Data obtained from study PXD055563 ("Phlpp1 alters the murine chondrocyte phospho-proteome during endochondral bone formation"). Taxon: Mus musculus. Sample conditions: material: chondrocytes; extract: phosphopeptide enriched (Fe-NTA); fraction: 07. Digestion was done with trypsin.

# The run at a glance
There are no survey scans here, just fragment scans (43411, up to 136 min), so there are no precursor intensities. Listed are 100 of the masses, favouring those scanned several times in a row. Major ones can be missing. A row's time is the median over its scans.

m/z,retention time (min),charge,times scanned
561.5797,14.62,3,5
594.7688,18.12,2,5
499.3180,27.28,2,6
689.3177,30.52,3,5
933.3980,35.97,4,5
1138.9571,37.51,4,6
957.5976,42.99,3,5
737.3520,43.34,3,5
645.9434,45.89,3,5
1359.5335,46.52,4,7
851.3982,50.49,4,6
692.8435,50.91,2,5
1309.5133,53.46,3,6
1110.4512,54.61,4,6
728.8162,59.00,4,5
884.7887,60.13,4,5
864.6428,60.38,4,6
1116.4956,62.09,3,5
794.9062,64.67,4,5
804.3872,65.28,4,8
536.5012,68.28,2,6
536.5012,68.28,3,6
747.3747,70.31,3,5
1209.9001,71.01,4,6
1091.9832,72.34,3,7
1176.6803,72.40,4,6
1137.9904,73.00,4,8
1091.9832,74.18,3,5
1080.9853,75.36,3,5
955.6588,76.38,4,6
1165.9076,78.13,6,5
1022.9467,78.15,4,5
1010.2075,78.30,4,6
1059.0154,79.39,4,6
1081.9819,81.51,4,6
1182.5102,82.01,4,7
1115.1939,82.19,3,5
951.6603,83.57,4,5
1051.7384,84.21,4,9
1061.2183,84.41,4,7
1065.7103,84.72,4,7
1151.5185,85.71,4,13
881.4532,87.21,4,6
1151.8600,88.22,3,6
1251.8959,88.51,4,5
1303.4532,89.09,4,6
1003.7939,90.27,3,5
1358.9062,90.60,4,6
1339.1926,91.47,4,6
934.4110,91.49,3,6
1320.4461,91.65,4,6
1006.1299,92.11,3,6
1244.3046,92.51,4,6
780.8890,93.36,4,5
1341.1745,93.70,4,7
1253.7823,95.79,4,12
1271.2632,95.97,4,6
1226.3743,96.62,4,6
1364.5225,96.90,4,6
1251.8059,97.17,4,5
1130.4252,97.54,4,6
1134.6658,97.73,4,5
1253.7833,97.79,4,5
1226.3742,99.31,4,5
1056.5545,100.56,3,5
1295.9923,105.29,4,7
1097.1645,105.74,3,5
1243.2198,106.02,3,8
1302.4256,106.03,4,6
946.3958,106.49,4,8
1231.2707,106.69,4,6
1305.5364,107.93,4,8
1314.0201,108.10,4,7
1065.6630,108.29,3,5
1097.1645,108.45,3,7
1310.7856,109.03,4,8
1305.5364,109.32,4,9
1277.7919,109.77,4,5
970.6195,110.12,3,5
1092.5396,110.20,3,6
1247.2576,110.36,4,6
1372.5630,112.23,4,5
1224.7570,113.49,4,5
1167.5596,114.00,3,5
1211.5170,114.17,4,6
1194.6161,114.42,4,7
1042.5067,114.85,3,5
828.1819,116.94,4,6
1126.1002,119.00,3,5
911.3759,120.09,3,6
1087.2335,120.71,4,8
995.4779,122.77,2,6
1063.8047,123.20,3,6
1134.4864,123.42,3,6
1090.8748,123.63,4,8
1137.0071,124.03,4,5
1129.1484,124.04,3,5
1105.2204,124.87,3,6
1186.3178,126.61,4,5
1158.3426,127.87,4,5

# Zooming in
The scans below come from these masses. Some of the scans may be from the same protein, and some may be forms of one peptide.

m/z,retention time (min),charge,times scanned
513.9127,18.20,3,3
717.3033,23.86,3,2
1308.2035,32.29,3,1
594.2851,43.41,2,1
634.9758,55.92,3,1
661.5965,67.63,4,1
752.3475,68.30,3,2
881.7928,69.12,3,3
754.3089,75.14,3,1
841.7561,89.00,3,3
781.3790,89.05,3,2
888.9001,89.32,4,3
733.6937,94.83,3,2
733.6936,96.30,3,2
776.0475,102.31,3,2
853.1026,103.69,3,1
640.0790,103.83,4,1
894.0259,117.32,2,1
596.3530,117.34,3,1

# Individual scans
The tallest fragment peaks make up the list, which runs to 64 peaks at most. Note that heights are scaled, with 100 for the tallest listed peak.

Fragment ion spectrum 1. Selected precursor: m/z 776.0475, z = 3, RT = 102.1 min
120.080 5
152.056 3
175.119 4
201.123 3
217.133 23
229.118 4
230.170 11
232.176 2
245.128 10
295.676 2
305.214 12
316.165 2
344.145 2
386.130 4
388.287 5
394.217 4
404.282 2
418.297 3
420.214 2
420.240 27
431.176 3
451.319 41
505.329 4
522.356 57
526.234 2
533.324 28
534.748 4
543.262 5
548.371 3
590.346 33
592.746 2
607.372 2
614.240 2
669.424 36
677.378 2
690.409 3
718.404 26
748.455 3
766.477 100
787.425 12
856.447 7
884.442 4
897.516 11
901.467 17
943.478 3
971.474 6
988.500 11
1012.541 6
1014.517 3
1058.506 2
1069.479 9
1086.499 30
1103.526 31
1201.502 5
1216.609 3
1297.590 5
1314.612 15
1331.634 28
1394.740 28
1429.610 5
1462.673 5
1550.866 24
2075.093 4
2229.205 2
Ions assigned: 766.477 = y(4) | 522.356 = y(2) | 451.319 = y(1) | 669.424 = y(3) | 590.346 = b(3) | 1103.526 = b(8)-H3PO4 | 1331.634 = b(10)-H3PO4 | 533.324 = b(2) | 420.240 = b(1) | 718.404 = b(4) | 217.133 = int(PF-CO) | 901.467 = b(6)-H3PO4 | 787.425 = b(5)-H3PO4 | 305.214 = intact tag | 988.500 = b(7)-H3PO4 | 897.516 = y(5) | 245.128 = int(PF) | 1012.541 = y(6) | 1201.502 = b(8) | 1429.610 = b(10) | 120.080 = immonium F | 1462.673 = b(11)-H3PO4 | 229.118 = int(DL) | 505.329 = a(2) | 690.409 = a(4) | 201.123 = int(DL-CO) | 1216.609 = b(9)-H3PO4 | 431.176 = int(SDLD) | 316.165 = int(PFA) | 344.145 = int(DLD)
Top hit: [+304.2071]-DLGQS[+79.9663]NSDLDMPFAK[+304.2071] - 98%

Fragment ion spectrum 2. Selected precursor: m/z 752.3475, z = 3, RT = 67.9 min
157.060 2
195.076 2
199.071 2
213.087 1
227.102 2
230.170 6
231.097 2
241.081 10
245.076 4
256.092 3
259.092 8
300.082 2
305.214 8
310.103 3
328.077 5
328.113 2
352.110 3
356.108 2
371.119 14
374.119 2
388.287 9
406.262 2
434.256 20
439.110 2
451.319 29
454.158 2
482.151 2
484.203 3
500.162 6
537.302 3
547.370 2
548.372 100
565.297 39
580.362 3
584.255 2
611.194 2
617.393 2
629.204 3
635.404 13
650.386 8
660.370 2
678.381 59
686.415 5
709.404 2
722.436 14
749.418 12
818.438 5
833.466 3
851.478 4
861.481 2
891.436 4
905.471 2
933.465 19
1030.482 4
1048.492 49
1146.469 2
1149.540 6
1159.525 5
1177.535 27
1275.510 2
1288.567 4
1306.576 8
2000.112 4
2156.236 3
Ions assigned: 548.372 = y(2) | 678.381 = b(3) | 1048.492 = b(7)-H3PO4 | 565.297 = b(2) | 451.319 = y(1) | 1177.535 = b(8)-H3PO4 | 434.256 = b(1) | 933.465 = b(6)-H3PO4 | 722.436 = y(4) | 635.404 = y(3) | 749.418 = b(4) | 241.081 = int(EE-H2O) | 259.092 = int(EE) | 1306.576 = b(9)-H3PO4 | 305.214 = intact tag | 650.386 = a(3) | 818.438 = b(5)-H3PO4 | 245.076 = int(DE) | 851.478 = y(5) | 537.302 = a(2) | 833.466 = y(5)-H2O | 1146.469 = b(7) | 231.097 = int(EE-CO) | 374.119 = int(DEE) | 406.262 = a(1) | 660.370 = b(3)-H2O | 617.393 = y(3)-H2O | 1275.510 = b(8) | 356.108 = int(DEE-H2O)
Top hit: [+304.2071]-EMLAS[+79.9663]DDEEESSPK[+304.2071] - 99%

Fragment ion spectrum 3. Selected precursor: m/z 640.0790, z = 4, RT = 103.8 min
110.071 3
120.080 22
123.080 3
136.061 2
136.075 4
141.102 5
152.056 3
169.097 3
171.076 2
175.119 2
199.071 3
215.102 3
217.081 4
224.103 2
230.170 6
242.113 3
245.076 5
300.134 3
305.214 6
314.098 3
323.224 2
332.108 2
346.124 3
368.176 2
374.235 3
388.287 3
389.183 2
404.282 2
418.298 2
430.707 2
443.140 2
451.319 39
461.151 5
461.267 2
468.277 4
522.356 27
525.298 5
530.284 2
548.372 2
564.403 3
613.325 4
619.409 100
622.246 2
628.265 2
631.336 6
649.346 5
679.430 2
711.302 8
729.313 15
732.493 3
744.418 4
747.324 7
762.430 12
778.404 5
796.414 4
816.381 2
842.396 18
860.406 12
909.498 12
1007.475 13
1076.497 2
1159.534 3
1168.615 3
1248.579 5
Ions assigned: 619.409 = y(3) | 451.319 = y(1) | 522.356 = y(2) | 120.080 = immonium F | 842.396 = b(5)-H2O | 729.313 = b(4)-H2O | 1007.475 = b(6) | 860.406 = b(5) | 909.498 = b(6)-H3PO4 | 762.430 = b(5)-H3PO4 | 747.324 = b(4) | 305.214 = intact tag | 141.102 = int(PA-CO) | 649.346 = b(4)-H3PO4 | 245.076 = int(DE) | 1248.579 = b(9)-H2O | 461.151 = int(DTDE) | 217.081 = int(DT) | 346.124 = int(TDE) | 169.097 = int(PA) | 1168.615 = b(9)-H3PO4 | 314.098 = int(DTD-H2O) | 199.071 = int(DT-H2O) | 215.102 = int(VD) | 732.493 = y(4) | 1076.497 = b(7)-H2O | 461.267 = b(2)-H3PO4 | 628.265 = b(3)-H2O | 332.108 = int(DTD)
Top hit: [+304.2071]-S[+79.9663]SSTLFSTAVDTDEIPAK[+304.2071] - 50%; alternatively [+304.2071]-SS[+79.9663]STLFSTAVDTDEIPAK[+304.2071] - 40%; alternatively [+304.2071]-SSS[+79.9663]TLFSTAVDTDEIPAK[+304.2071] - 5%

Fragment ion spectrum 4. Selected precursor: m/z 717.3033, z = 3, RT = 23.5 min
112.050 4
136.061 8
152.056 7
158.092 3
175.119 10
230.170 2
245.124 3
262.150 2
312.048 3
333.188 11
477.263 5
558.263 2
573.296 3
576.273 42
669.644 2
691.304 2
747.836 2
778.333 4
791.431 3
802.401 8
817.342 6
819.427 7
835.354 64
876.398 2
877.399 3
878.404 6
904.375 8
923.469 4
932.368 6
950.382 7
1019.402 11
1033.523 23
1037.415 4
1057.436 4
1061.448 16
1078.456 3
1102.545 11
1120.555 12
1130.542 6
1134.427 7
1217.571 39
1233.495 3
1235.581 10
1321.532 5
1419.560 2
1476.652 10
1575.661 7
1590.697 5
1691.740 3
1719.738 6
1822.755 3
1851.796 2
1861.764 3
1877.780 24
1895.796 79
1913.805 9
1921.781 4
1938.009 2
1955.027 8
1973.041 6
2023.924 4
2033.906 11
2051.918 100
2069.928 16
Ions assigned: 835.354 = y(9) | 576.273 = y(6) | 1217.571 = b(9)-H3PO4 | 1033.523 = b(7) | 1102.545 = b(8)-H3PO4 | 1019.402 = y(11)-H3PO4 | 333.188 = y(3) | 1476.652 = b(12)-H3PO4 | 175.119 = y(1) | 802.401 = b(5)-NH3 | 1575.661 = y(16)-H3PO4 | 950.382 = y(10) | 819.427 = b(5) | 1134.427 = y(12)-H3PO4 | 817.342 = y(9)-H2O | 1719.738 = b(15)-H3PO4 | 932.368 = y(10)-H2O | 1590.697 = b(14)-H3PO4 | 477.263 = b(2) | 778.333 = y(8) | 1233.495 = y(13)-H3PO4 | 791.431 = a(5) | 245.124 = y(2)-NH3 | 158.092 = y(1)-NH3 | 262.150 = y(2) | 558.263 = y(6)-H2O | 1419.560 = y(15)-H3PO4 | 691.304 = y(7)
Top hit: [+304.2071]-GDRGEVDS[+79.9663]N[+0.9840]GSDGGEASR - 90%

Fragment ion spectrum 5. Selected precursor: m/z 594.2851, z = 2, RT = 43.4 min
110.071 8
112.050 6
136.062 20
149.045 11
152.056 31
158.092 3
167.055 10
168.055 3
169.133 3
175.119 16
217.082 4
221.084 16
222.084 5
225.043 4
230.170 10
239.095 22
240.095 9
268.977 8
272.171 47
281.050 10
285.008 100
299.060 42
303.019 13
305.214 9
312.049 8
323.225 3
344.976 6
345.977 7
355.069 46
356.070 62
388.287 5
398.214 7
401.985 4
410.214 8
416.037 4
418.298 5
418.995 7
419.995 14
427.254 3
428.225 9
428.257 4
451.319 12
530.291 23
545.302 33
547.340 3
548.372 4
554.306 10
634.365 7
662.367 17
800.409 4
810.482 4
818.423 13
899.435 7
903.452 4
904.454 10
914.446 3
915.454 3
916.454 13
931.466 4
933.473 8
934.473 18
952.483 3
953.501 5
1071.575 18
Ions assigned: 272.171 = y(2) | 662.367 = b(3) | 175.119 = y(1) | 818.423 = b(5)-H3PO4 | 305.214 = intact tag | 428.225 = y(4)-H3PO4 | 418.298 = b(1) | 547.340 = b(2) | 158.092 = y(1)-NH3
Top hit: [+304.2071]-LEDSS[+79.9663]PR - 90%; alternatively [+304.2071]-LEDS[+79.9663]SPR - 5%

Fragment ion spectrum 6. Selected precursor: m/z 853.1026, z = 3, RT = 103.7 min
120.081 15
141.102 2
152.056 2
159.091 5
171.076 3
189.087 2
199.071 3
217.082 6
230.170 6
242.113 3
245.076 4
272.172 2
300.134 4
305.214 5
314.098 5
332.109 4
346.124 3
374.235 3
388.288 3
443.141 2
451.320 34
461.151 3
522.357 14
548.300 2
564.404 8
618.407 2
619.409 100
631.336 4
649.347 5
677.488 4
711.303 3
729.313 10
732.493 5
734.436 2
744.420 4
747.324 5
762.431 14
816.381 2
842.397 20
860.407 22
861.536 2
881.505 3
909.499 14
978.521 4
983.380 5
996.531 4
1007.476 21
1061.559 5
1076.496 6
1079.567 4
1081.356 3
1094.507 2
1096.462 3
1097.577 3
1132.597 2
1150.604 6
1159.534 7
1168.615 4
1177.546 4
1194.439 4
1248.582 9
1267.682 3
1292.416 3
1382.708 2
Ions assigned: 619.409 = y(3) | 451.320 = y(1) | 860.407 = b(5) | 1007.476 = b(6) | 842.397 = b(5)-H2O | 120.081 = immonium F | 762.431 = b(5)-H3PO4 | 909.499 = b(6)-H3PO4 | 522.357 = y(2) | 729.313 = b(4)-H2O | 1248.582 = b(9)-H2O | 217.082 = int(DT) | 1076.496 = b(7)-H2O | 305.214 = intact tag | 732.493 = y(4) | 314.098 = int(DTD-H2O) | 747.324 = b(4) | 649.347 = b(4)-H3PO4 | 996.531 = b(7)-H3PO4 | 1177.546 = b(8)-H2O | 245.076 = int(DE) | 1168.615 = b(9)-H3PO4 | 332.109 = int(DTD) | 461.151 = int(DTDE) | 1267.682 = b(10)-H3PO4 | 199.071 = int(DT-H2O) | 346.124 = int(TDE) | 171.076 = int(ST-H2O) | 1097.577 = b(8)-H3PO4 | 1094.507 = b(7) | 1382.708 = b(11)-H3PO4 | 548.300 = b(3)-H3PO4 | 189.087 = int(ST) | 861.536 = y(5)
Top hit: [+304.2071]-SS[+79.9663]STLFSTAVDTDEIPAK[+304.2071] - 40%; alternatively [+304.2071]-S[+79.9663]SSTLFSTAVDTDEIPAK[+304.2071] - 40%; alternatively [+304.2071]-SSS[+79.9663]TLFSTAVDTDEIPAK[+304.2071] - 20%

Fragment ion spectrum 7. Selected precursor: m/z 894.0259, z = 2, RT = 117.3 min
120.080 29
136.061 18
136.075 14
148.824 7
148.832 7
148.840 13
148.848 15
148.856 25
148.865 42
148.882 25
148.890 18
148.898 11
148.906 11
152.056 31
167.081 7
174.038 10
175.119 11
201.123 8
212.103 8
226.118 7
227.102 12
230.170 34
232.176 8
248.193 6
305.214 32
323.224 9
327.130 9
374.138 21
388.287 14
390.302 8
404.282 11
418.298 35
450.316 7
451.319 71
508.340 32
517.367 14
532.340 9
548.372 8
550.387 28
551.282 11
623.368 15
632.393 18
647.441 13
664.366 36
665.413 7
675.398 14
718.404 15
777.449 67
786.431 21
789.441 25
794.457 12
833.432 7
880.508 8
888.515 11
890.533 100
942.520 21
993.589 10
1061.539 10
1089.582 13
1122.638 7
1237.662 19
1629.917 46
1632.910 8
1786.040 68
Ions assigned: 451.319 = y(1) | 418.298 = b(1) | 305.214 = intact tag | 120.080 = immonium F | 550.387 = y(2) | 1237.662 = b(8) | 632.393 = b(3) | 517.367 = b(2) | 794.457 = y(4) | 993.589 = b(6) | 390.302 = a(1) | 880.508 = b(5) | 665.413 = y(3) | 1122.638 = b(7)
Top hit: [+304.2071]-LVDTFLEDVK[+304.2071] - 99%

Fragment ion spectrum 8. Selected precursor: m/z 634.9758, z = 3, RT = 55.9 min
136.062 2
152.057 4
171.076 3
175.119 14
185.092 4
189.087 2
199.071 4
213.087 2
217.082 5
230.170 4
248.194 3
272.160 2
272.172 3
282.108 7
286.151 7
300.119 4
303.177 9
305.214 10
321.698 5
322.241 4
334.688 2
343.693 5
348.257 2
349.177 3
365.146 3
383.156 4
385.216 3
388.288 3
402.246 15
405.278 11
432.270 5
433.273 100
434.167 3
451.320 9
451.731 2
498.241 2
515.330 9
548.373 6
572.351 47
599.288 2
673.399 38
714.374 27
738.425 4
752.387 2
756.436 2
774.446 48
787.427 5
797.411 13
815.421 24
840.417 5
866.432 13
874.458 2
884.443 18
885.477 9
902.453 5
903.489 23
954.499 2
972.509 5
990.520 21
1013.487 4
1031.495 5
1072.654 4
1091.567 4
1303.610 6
Ions assigned: 433.273 = b(1) | 774.446 = y(7) | 572.351 = y(5) | 673.399 = y(6) | 714.374 = b(4)-H3PO4 | 815.421 = b(5)-H3PO4 | 903.489 = y(8) | 990.520 = y(9) | 402.246 = y(3) | 175.119 = y(1) | 405.278 = a(1) | 305.214 = intact tag | 515.330 = y(4) | 303.177 = y(2) | 885.477 = y(8)-H2O | 286.151 = y(2)-NH3 | 972.509 = y(9)-H2O | 902.453 = b(6)-H3PO4 | 1031.495 = b(7)-H3PO4 | 217.082 = int(DT) | 199.071 = int(DT-H2O) | 1091.567 = y(10) | 385.216 = y(3)-NH3 | 171.076 = int(TS-H2O) | 189.087 = int(TS) | 756.436 = y(7)-H2O | 272.160 = int(TGL)
Top hit: [+304.2071]-QPS[+79.9663]DTSETTGLVQR - 98%

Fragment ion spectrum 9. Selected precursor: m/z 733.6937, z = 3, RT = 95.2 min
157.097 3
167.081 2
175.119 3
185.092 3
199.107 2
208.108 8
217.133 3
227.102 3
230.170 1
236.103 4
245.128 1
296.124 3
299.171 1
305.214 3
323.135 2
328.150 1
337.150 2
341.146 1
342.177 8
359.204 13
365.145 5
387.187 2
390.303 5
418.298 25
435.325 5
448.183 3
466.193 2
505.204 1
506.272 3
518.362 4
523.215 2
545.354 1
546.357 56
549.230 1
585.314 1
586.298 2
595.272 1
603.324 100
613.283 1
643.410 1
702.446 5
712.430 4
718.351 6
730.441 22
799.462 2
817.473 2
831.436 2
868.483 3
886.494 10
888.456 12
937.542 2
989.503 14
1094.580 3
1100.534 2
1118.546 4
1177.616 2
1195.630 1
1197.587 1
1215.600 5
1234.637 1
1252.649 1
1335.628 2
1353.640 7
Ions assigned: 603.324 = y(5) | 546.357 = b(2) | 418.298 = b(1) | 730.441 = b(4) | 989.503 = y(9) | 359.204 = y(3) | 888.456 = y(8) | 886.494 = b(6)-H3PO4 | 342.177 = y(3)-NH3 | 718.351 = y(6) | 1215.600 = y(11) | 702.446 = a(4) | 390.303 = a(1) | 518.362 = a(2) | 1118.546 = y(10) | 712.430 = b(4)-H2O | 175.119 = y(1) | 305.214 = intact tag | 185.092 = int(PS) | 157.097 = int(PS-CO) | 227.102 = int(PE) | 506.272 = y(4) | 1100.534 = y(10)-H2O | 831.436 = y(7) | 586.298 = y(5)-NH3 | 387.187 = int(TGLD) | 199.107 = int(PE-CO) | 167.081 = int(PS-H2O) | 817.473 = b(5) | 799.462 = b(5)-H2O | 245.128 = y(2)-NH3 | 585.314 = y(5)-H2O | 1197.587 = y(11)-H2O | 613.283 = int(PETGLD) | 328.150 = int(PET) | 643.410 = b(3)
Top hit: [+304.2071]-LQPSSS[+79.9663]PETGLDPFPSR - 98%

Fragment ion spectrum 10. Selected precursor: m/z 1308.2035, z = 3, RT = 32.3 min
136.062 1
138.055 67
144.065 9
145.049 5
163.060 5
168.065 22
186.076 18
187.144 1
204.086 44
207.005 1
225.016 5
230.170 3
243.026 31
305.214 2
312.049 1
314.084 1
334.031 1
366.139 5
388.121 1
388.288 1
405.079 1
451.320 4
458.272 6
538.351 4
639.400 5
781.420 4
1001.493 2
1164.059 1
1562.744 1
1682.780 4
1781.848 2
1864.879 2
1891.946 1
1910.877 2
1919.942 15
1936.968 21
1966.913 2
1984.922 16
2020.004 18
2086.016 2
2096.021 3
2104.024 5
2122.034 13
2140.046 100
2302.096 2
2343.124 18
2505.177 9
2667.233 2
Ions assigned: nothing assigned
Top hit: not identified

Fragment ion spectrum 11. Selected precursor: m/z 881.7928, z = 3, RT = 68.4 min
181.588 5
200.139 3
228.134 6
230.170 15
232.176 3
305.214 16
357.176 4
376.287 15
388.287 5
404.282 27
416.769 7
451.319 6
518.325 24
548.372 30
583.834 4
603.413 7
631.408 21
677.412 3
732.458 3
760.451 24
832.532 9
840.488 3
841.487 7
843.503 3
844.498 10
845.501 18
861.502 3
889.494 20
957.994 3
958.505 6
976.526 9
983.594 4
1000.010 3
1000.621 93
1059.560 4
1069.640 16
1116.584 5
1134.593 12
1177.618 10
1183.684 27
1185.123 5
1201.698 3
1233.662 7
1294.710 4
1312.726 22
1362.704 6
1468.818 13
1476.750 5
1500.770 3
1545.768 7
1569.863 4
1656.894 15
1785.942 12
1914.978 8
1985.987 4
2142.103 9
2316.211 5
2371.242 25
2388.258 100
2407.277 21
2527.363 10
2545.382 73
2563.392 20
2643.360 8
Ions assigned: 1000.621 = y(7) | 548.372 = y(2) | 404.282 = b(1) | 1183.684 = y(9)-H3PO4 | 760.451 = b(4) | 518.325 = b(2) | 1312.726 = y(10)-H3PO4 | 631.408 = b(3) | 889.494 = b(5) | 305.214 = intact tag | 1069.640 = y(8)-H3PO4 | 1656.894 = y(14)-H3PO4 | 376.287 = a(1) | 1468.818 = y(12)-H3PO4 | 1134.593 = b(8) | 1785.942 = y(15)-H3PO4 | 2142.103 = y(18)-H3PO4 | 976.526 = b(6) | 832.532 = y(5) | 1914.978 = y(16)-H3PO4 | 2643.360 = precursor | 1545.768 = b(12)-H3PO4 | 416.769 = y(5)++ | 603.413 = a(3) | 1233.662 = b(9) | 451.319 = y(1) | 1362.704 = b(10) | 228.134 = int(NL) | 1116.584 = b(8)-H2O | 1476.750 = b(11) | 983.594 = y(7)-NH3 | 1569.863 = y(13)-H3PO4 | 1059.560 = b(7)-H2O | 357.176 = int(NLE) | 957.994 = y(16)-H3PO4++ | 732.458 = a(4) | 861.502 = a(5) | 200.139 = int(NL-CO)
Top hit: [+304.2071]-VNLEESTGVENS[+79.9663]PAGARPK[+304.2071] - 99%

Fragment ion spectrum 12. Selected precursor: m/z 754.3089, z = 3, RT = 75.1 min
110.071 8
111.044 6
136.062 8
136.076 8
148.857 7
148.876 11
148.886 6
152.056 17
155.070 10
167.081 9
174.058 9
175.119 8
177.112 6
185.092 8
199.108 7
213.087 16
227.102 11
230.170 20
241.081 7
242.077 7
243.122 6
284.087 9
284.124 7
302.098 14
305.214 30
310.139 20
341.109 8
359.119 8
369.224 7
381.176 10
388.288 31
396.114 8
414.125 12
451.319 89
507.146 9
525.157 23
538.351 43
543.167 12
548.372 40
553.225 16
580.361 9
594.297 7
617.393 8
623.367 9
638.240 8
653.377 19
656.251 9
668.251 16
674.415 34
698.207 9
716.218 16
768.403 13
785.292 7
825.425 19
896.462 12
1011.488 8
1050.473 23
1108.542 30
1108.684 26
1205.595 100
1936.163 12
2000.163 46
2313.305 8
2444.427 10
Ions assigned: 1205.595 = y(9) | 451.319 = y(1) | 538.351 = y(2) | 1108.542 = y(8) | 305.214 = intact tag | 525.157 = int(S[+79.9663]DLE) | 310.139 = int(PPD) | 653.377 = y(3) | 825.425 = y(5) | 716.218 = b(7)-H3PO4 | 553.225 = int(PPDAGD) | 302.098 = int(EGD) | 768.403 = y(4) | 896.462 = y(6) | 381.176 = int(PPDA) | 174.058 = b(1) | 284.087 = int(EGD-H2O) | 359.119 = int(EGDG) | 396.114 = int(S[+79.9663]DL) | 1011.488 = y(7) | 284.124 = int(PDA) | 594.297 = y(9)-H2O++
Top hit: [+42.0106]-MEGDGS[+79.9663]DLEPPDAGDDSK[+304.2071] - 99%

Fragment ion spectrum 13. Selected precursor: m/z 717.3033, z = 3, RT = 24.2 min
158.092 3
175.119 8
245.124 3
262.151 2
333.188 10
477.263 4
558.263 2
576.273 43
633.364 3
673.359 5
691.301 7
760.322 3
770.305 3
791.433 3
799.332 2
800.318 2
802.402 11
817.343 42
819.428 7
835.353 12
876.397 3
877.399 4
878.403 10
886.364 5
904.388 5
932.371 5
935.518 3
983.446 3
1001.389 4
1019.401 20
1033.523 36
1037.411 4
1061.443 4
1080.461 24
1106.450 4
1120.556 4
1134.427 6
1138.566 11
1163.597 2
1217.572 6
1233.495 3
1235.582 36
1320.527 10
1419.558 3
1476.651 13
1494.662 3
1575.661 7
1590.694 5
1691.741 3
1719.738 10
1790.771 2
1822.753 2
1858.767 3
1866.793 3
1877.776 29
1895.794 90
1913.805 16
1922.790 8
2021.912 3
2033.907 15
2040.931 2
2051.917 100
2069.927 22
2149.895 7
The same precursor as scan 4. The peaks in common include scan 4's b(5), b(7), y(1), y(2), y(3), y(6), y(7) and y(9).
Ions assigned: 576.273 = y(6) | 817.343 = y(9)-H2O | 1033.523 = b(7) | 1019.401 = y(11)-H3PO4 | 1476.651 = b(12)-H3PO4 | 835.353 = y(9) | 802.402 = b(5)-NH3 | 333.188 = y(3) | 1719.738 = b(15)-H3PO4 | 175.119 = y(1) | 1575.661 = y(16)-H3PO4 | 819.428 = b(5) | 2149.895 = precursor | 691.301 = y(7) | 1217.572 = b(9)-H3PO4 | 1134.427 = y(12)-H3PO4 | 673.359 = b(4)-NH3 | 932.371 = y(10)-H2O | 1590.694 = b(14)-H3PO4 | 477.263 = b(2) | 245.124 = y(2)-NH3 | 1419.558 = y(15)-H3PO4 | 1233.495 = y(13)-H3PO4 | 760.322 = y(8)-H2O | 158.092 = y(1)-NH3 | 791.433 = a(5) | 633.364 = b(3) | 558.263 = y(6)-H2O | 262.151 = y(2) | 1790.771 = b(16)-H3PO4
Top hit: [+304.2071]-GDRGEVDS[+79.9663]N[+0.9840]GSDGGEASR - 90%

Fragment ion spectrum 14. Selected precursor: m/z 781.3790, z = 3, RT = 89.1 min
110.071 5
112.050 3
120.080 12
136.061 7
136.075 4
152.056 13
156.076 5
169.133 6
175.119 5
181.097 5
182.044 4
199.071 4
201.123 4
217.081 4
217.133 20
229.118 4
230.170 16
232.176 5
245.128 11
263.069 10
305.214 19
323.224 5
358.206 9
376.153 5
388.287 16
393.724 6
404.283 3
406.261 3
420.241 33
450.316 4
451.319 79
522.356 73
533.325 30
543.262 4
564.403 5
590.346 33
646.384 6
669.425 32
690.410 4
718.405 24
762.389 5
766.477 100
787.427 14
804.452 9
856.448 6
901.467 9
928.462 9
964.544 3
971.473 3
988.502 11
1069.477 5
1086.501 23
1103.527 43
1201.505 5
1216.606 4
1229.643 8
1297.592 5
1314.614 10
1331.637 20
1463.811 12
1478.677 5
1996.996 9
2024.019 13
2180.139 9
Relative to scan 1, this peptide measures about 15.99 Da heavier. The peaks in common include that scan's b(2), b(3), b(4), b(8), y(1), y(2), y(3) and y(4).
Ions assigned: 766.477 = y(4) | 451.319 = y(1) | 522.356 = y(2) | 1103.527 = b(8)-H3PO4 | 590.346 = b(3) | 420.241 = b(1) | 669.425 = y(3) | 533.325 = b(2) | 718.405 = b(4) | 1331.637 = b(10)-H3PO4 | 217.133 = int(PF-CO) | 305.214 = intact tag | 787.427 = b(5)-H3PO4 | 120.080 = immonium F | 988.502 = b(7)-H3PO4 | 245.128 = int(PF) | 263.069 = int(DM[+15.9949]) | 901.467 = b(6)-H3PO4 | 1478.677 = b(11)-H3PO4 | 1201.505 = b(8) | 376.153 = int(LDM[+15.9949]) | 201.123 = int(DL-CO) | 690.410 = a(4) | 229.118 = int(DL) | 1216.606 = b(9)-H3PO4 | 964.544 = y(6)-CH4SO
Top hit: [+304.2071]-DLGQS[+79.9663]NSDLDM[+15.9949]PFAK[+304.2071] - 80%; alternatively [+304.2071]-DLGQSNS[+79.9663]DLDM[+15.9949]PFAK[+304.2071] - 15%

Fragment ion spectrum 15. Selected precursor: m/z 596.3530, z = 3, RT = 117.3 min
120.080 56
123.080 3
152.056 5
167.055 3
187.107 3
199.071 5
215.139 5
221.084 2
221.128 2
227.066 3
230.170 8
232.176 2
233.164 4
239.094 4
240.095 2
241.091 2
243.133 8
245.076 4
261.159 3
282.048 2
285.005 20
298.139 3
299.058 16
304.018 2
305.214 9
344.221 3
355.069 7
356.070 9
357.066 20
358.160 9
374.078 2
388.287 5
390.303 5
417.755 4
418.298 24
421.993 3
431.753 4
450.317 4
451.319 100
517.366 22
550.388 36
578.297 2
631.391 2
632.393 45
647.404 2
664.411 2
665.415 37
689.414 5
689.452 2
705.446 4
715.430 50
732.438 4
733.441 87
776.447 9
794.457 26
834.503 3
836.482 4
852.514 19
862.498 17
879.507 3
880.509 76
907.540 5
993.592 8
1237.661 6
The same neutral mass as scan 7, in a different charge state and at about the same time. Recurring here: that scan's b(3), b(5), b(6), b(8), y(1), y(2), y(3) and y(4).
Ions assigned: 451.319 = y(1) | 733.441 = b(4) | 880.509 = b(5) | 120.080 = immonium F | 715.430 = b(4)-H2O | 632.393 = b(3) | 665.415 = y(3) | 550.388 = y(2) | 794.457 = y(4) | 418.298 = b(1) | 517.366 = b(2) | 852.514 = a(5) | 862.498 = b(5)-H2O | 358.160 = int(LED) | 305.214 = intact tag | 776.447 = y(4)-H2O | 993.592 = b(6) | 243.133 = int(LE) | 1237.661 = b(8) | 390.303 = a(1) | 215.139 = int(LE-CO) | 907.540 = y(5) | 705.446 = a(4) | 245.076 = int(ED) | 233.164 = int(FL-CO) | 261.159 = int(FL) | 227.066 = int(ED-H2O) | 647.404 = y(3)-H2O
Top hit: [+304.2071]-LVDTFLEDVK[+304.2071] - 99%

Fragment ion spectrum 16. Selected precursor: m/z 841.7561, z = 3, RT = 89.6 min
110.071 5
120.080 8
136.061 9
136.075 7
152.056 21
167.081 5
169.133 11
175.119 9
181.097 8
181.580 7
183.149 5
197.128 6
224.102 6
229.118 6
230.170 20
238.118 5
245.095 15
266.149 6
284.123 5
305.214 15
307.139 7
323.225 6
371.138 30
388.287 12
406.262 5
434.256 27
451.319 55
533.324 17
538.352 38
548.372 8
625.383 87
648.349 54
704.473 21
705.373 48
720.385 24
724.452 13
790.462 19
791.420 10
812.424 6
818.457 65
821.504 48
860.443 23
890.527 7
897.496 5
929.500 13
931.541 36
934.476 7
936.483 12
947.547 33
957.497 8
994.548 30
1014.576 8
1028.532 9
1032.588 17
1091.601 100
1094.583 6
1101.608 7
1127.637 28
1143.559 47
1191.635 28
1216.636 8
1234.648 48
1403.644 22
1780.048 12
Ions assigned: 625.383 = y(3) | 818.457 = b(5) | 451.319 = y(1) | 648.349 = b(3) | 821.504 = y(5) | 1234.648 = b(9) | 705.373 = b(4) | 538.352 = y(2) | 931.541 = b(6) | 947.547 = y(7)-H3PO4 | 1191.635 = y(9)-H3PO4 | 434.256 = b(1) | 790.462 = a(5) | 1032.588 = b(7) | 533.324 = b(2) | 245.095 = int(PM[+15.9949]) | 305.214 = intact tag | 724.452 = y(4) | 169.133 = int(PV-CO) | 1014.576 = b(7)-H2O | 1216.636 = b(9)-H2O | 890.527 = y(6)-H3PO4 | 1101.608 = b(8)-H2O | 197.128 = int(PV) | 1094.583 = y(8)-H3PO4 | 406.262 = a(1)
Top hit: [+304.2071]-EVDGLLTSDPM[+15.9949]GS[+79.9663]PVSSK[+304.2071] - 99%

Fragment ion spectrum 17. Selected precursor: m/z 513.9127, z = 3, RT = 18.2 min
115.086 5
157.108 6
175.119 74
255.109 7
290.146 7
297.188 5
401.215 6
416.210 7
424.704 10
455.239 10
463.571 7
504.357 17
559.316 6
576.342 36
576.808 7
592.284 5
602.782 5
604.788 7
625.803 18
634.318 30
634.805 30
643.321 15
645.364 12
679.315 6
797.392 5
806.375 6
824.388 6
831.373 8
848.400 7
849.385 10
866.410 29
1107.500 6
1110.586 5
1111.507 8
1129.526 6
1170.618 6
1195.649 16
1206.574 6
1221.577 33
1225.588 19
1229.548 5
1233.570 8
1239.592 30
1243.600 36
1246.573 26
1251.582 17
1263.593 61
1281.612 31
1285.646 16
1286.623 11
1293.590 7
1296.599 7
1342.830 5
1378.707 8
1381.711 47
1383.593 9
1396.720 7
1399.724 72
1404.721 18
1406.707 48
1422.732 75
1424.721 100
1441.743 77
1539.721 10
Ions assigned: 175.119 = y(1) | 576.342 = b(2) | 634.318 = b(8)-H3PO4++ | 866.410 = y(7)-H3PO4 | 645.364 = b(3)-H3PO4 | 1539.721 = precursor | 290.146 = y(2) | 576.808 = b(7)-H3PO4++ | 559.316 = b(2)-NH3 | 679.315 = y(5)-NH3 | 157.108 = y(1)-H2O | 592.284 = y(4)-NH3 | 797.392 = y(6)
Top hit: [+304.2071]-RDS[+79.9663]TSYRDR - 95%

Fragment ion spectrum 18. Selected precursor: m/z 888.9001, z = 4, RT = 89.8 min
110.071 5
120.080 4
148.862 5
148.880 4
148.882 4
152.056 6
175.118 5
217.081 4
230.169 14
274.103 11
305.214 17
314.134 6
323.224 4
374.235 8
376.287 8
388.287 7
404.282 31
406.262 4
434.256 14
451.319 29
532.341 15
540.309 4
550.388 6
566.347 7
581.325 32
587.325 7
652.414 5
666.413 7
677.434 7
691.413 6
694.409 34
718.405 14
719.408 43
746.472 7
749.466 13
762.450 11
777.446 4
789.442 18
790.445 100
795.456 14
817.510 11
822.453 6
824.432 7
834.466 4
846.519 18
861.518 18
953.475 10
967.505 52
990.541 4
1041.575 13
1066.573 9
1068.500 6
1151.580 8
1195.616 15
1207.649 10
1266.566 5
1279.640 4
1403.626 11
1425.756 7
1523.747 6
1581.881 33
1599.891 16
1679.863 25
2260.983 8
Ions assigned: 967.505 = b(6) | 694.409 = b(3) | 581.325 = b(2) | 451.319 = y(1) | 305.214 = intact tag | 1195.616 = b(8) | 434.256 = b(1) | 795.456 = b(4) | 1403.626 = y(9)-NH3 | 274.103 = int(TGD) | 953.475 = y(5) | 1066.573 = b(7) | 824.432 = y(4) | 566.347 = y(2) | 666.413 = a(3) | 314.134 = int(PTD) | 1266.566 = y(8)-NH3 | 110.071 = immonium H | 406.262 = a(1) | 777.446 = b(4)-H2O | 120.080 = immonium F | 834.466 = b(5)-H2O
Top hit: [+304.2071]-EFITGDVEPTDAES[+79.9663]AWHSENEEEDK[+304.2071] - 50%; alternatively [+304.2071]-EFITGDVEPT[+79.9663]DAESAWHSENEEEDK[+304.2071] - 25%; alternatively [+304.2071]-EFITGDVEPTDAESAWHS[+79.9663]ENEEEDK[+304.2071] - 15%

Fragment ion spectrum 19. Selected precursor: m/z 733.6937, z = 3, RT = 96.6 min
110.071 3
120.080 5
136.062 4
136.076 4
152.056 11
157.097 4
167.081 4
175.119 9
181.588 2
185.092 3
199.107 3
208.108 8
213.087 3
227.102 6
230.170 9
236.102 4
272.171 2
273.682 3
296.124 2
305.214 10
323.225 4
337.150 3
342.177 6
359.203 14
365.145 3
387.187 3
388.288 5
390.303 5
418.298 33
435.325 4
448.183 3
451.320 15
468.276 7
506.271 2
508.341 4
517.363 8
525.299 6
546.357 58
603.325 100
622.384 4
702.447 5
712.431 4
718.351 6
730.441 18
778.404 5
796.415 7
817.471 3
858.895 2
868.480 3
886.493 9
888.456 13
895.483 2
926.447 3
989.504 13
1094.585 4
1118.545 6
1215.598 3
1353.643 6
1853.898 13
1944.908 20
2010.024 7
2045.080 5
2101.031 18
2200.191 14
Same precursor as scan 9. Recurring here: that scan's y(3), y(4), y(5), y(6), y(8), y(9), y(10) and y(11).
Ions assigned: 603.325 = y(5) | 546.357 = b(2) | 418.298 = b(1) | 730.441 = b(4) | 359.203 = y(3) | 888.456 = y(8) | 989.504 = y(9) | 305.214 = intact tag | 175.119 = y(1) | 886.493 = b(6)-H3PO4 | 718.351 = y(6) | 342.177 = y(3)-NH3 | 1118.545 = y(10) | 227.102 = int(PE) | 702.447 = a(4) | 390.303 = a(1) | 120.080 = immonium F | 157.097 = int(PS-CO) | 712.431 = b(4)-H2O | 167.081 = int(PS-H2O) | 185.092 = int(PS) | 1215.598 = y(11) | 213.087 = int(DP) | 199.107 = int(PE-CO) | 817.471 = b(5) | 387.187 = int(TGLD) | 506.271 = y(4)
Top hit: [+304.2071]-LQPSSS[+79.9663]PETGLDPFPSR - 98%

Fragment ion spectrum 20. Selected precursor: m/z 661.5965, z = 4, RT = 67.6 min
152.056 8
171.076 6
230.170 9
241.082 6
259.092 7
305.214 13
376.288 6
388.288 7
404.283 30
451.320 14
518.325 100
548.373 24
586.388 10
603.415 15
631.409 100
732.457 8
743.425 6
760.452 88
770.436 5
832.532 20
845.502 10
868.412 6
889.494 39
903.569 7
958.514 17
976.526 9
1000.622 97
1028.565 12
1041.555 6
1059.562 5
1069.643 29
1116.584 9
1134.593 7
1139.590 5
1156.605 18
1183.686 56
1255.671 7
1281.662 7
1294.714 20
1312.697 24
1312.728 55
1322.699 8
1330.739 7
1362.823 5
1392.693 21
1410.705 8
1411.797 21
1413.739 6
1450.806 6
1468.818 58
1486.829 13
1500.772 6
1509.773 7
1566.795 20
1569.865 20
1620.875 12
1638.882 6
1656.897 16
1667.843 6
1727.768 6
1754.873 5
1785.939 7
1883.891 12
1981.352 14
Same neutral mass as scan 11, at another charge. Shared peaks include scan 11's b(4), b(5), b(6), b(8), y(1), y(2), y(5) and y(7).
Ions assigned: 631.409 = b(3) | 518.325 = b(2) | 1000.622 = y(7) | 760.452 = b(4) | 1468.818 = y(12)-H3PO4 | 1183.686 = y(9)-H3PO4 | 1312.728 = y(10)-H3PO4 | 889.494 = b(5) | 404.283 = b(1) | 1069.643 = y(8)-H3PO4 | 548.373 = y(2) | 1411.797 = y(11)-H3PO4 | 1392.693 = y(10)-H2O | 832.532 = y(5) | 1566.795 = y(12) | 1569.865 = y(13)-H3PO4 | 958.514 = b(6)-H2O | 1656.897 = y(14)-H3PO4 | 603.415 = a(3) | 451.320 = y(1) | 305.214 = intact tag | 976.526 = b(6) | 1116.584 = b(8)-H2O | 732.457 = a(4) | 1410.705 = y(10) | 1134.593 = b(8) | 1281.662 = y(9) | 259.092 = int(EE) | 1509.773 = y(11) | 1785.939 = y(15)-H3PO4 | 903.569 = y(6) | 743.425 = b(4)-NH3 | 376.288 = a(1) | 241.082 = int(EE-H2O) | 1667.843 = y(13) | 1754.873 = y(14) | 1059.562 = b(7)-H2O
Top hit: [+304.2071]-VNLEESTGVENS[+79.9663]PAGARPK[+304.2071] - 99%

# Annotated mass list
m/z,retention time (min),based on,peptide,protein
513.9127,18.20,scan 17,[+304.2071]-RDS[+79.9663]TSYRDR,Ddx17
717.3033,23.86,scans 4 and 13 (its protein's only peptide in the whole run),[+304.2071]-GDRGEVDS[+79.9663]N[+0.9840]GSDGGEASR,Kdm3b (rests on one peptide)
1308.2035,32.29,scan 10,unassigned,-
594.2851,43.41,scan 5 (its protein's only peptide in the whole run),[+304.2071]-LEDSS[+79.9663]PR (site uncertain),Tbc1d9 (or a close relative) (rests on one peptide)
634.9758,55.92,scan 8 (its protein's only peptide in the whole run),[+304.2071]-QPS[+79.9663]DTSETTGLVQR,Arhgef11 (rests on one peptide)
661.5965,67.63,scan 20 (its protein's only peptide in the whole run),[+304.2071]-VNLEESTGVENS[+79.9663]PAGARPK[+304.2071],Scfd1 (rests on one peptide)
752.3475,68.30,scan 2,[+304.2071]-EMLAS[+79.9663]DDEEESSPK[+304.2071],Nexn
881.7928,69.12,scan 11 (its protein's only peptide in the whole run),[+304.2071]-VNLEESTGVENS[+79.9663]PAGARPK[+304.2071],Scfd1 (rests on one peptide)
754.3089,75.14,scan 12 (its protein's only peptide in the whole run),[+42.0106]-MEGDGS[+79.9663]DLEPPDAGDDSK[+304.2071],Cxxc1 (rests on one peptide)
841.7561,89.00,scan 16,[+304.2071]-EVDGLLTSDPM[+15.9949]GS[+79.9663]PVSSK[+304.2071],Atxn2l
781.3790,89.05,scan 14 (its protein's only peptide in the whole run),[+304.2071]-DLGQS[+79.9663]NSDLDM[+15.9949]PFAK[+304.2071] (site uncertain),Ppfibp1 (rests on one peptide)
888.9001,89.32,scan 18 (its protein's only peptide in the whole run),[+304.2071]-EFITGDVEPTDAES[+79.9663]AWHSENEEEDK[+304.2071] (site uncertain),Nap1l4 (rests on one peptide)
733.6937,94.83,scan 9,[+304.2071]-LQPSSS[+79.9663]PETGLDPFPSR,Atxn2l
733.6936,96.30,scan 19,[+304.2071]-LQPSSS[+79.9663]PETGLDPFPSR,Atxn2l
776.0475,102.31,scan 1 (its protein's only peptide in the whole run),[+304.2071]-DLGQS[+79.9663]NSDLDMPFAK[+304.2071],Ppfibp1 (rests on one peptide)
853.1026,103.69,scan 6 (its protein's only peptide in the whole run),[+304.2071]-SS[+79.9663]STLFSTAVDTDEIPAK[+304.2071] (site uncertain),Senp2 (rests on one peptide)
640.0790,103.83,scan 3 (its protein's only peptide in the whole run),[+304.2071]-S[+79.9663]SSTLFSTAVDTDEIPAK[+304.2071] (site uncertain),Senp2 (rests on one peptide)
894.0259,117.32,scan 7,[+304.2071]-LVDTFLEDVK[+304.2071],"SERPINA1 of Bos taurus, a contaminant"
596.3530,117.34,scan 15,[+304.2071]-LVDTFLEDVK[+304.2071],"SERPINA1 of Bos taurus, a contaminant"

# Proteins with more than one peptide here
- Scans 9, 16 and 19: 2 peptides of Ataxin-2-like protein (Atxn2l, Q7TQH0). These scans cover residues 557-573 and 585-602 of its 1049 residues.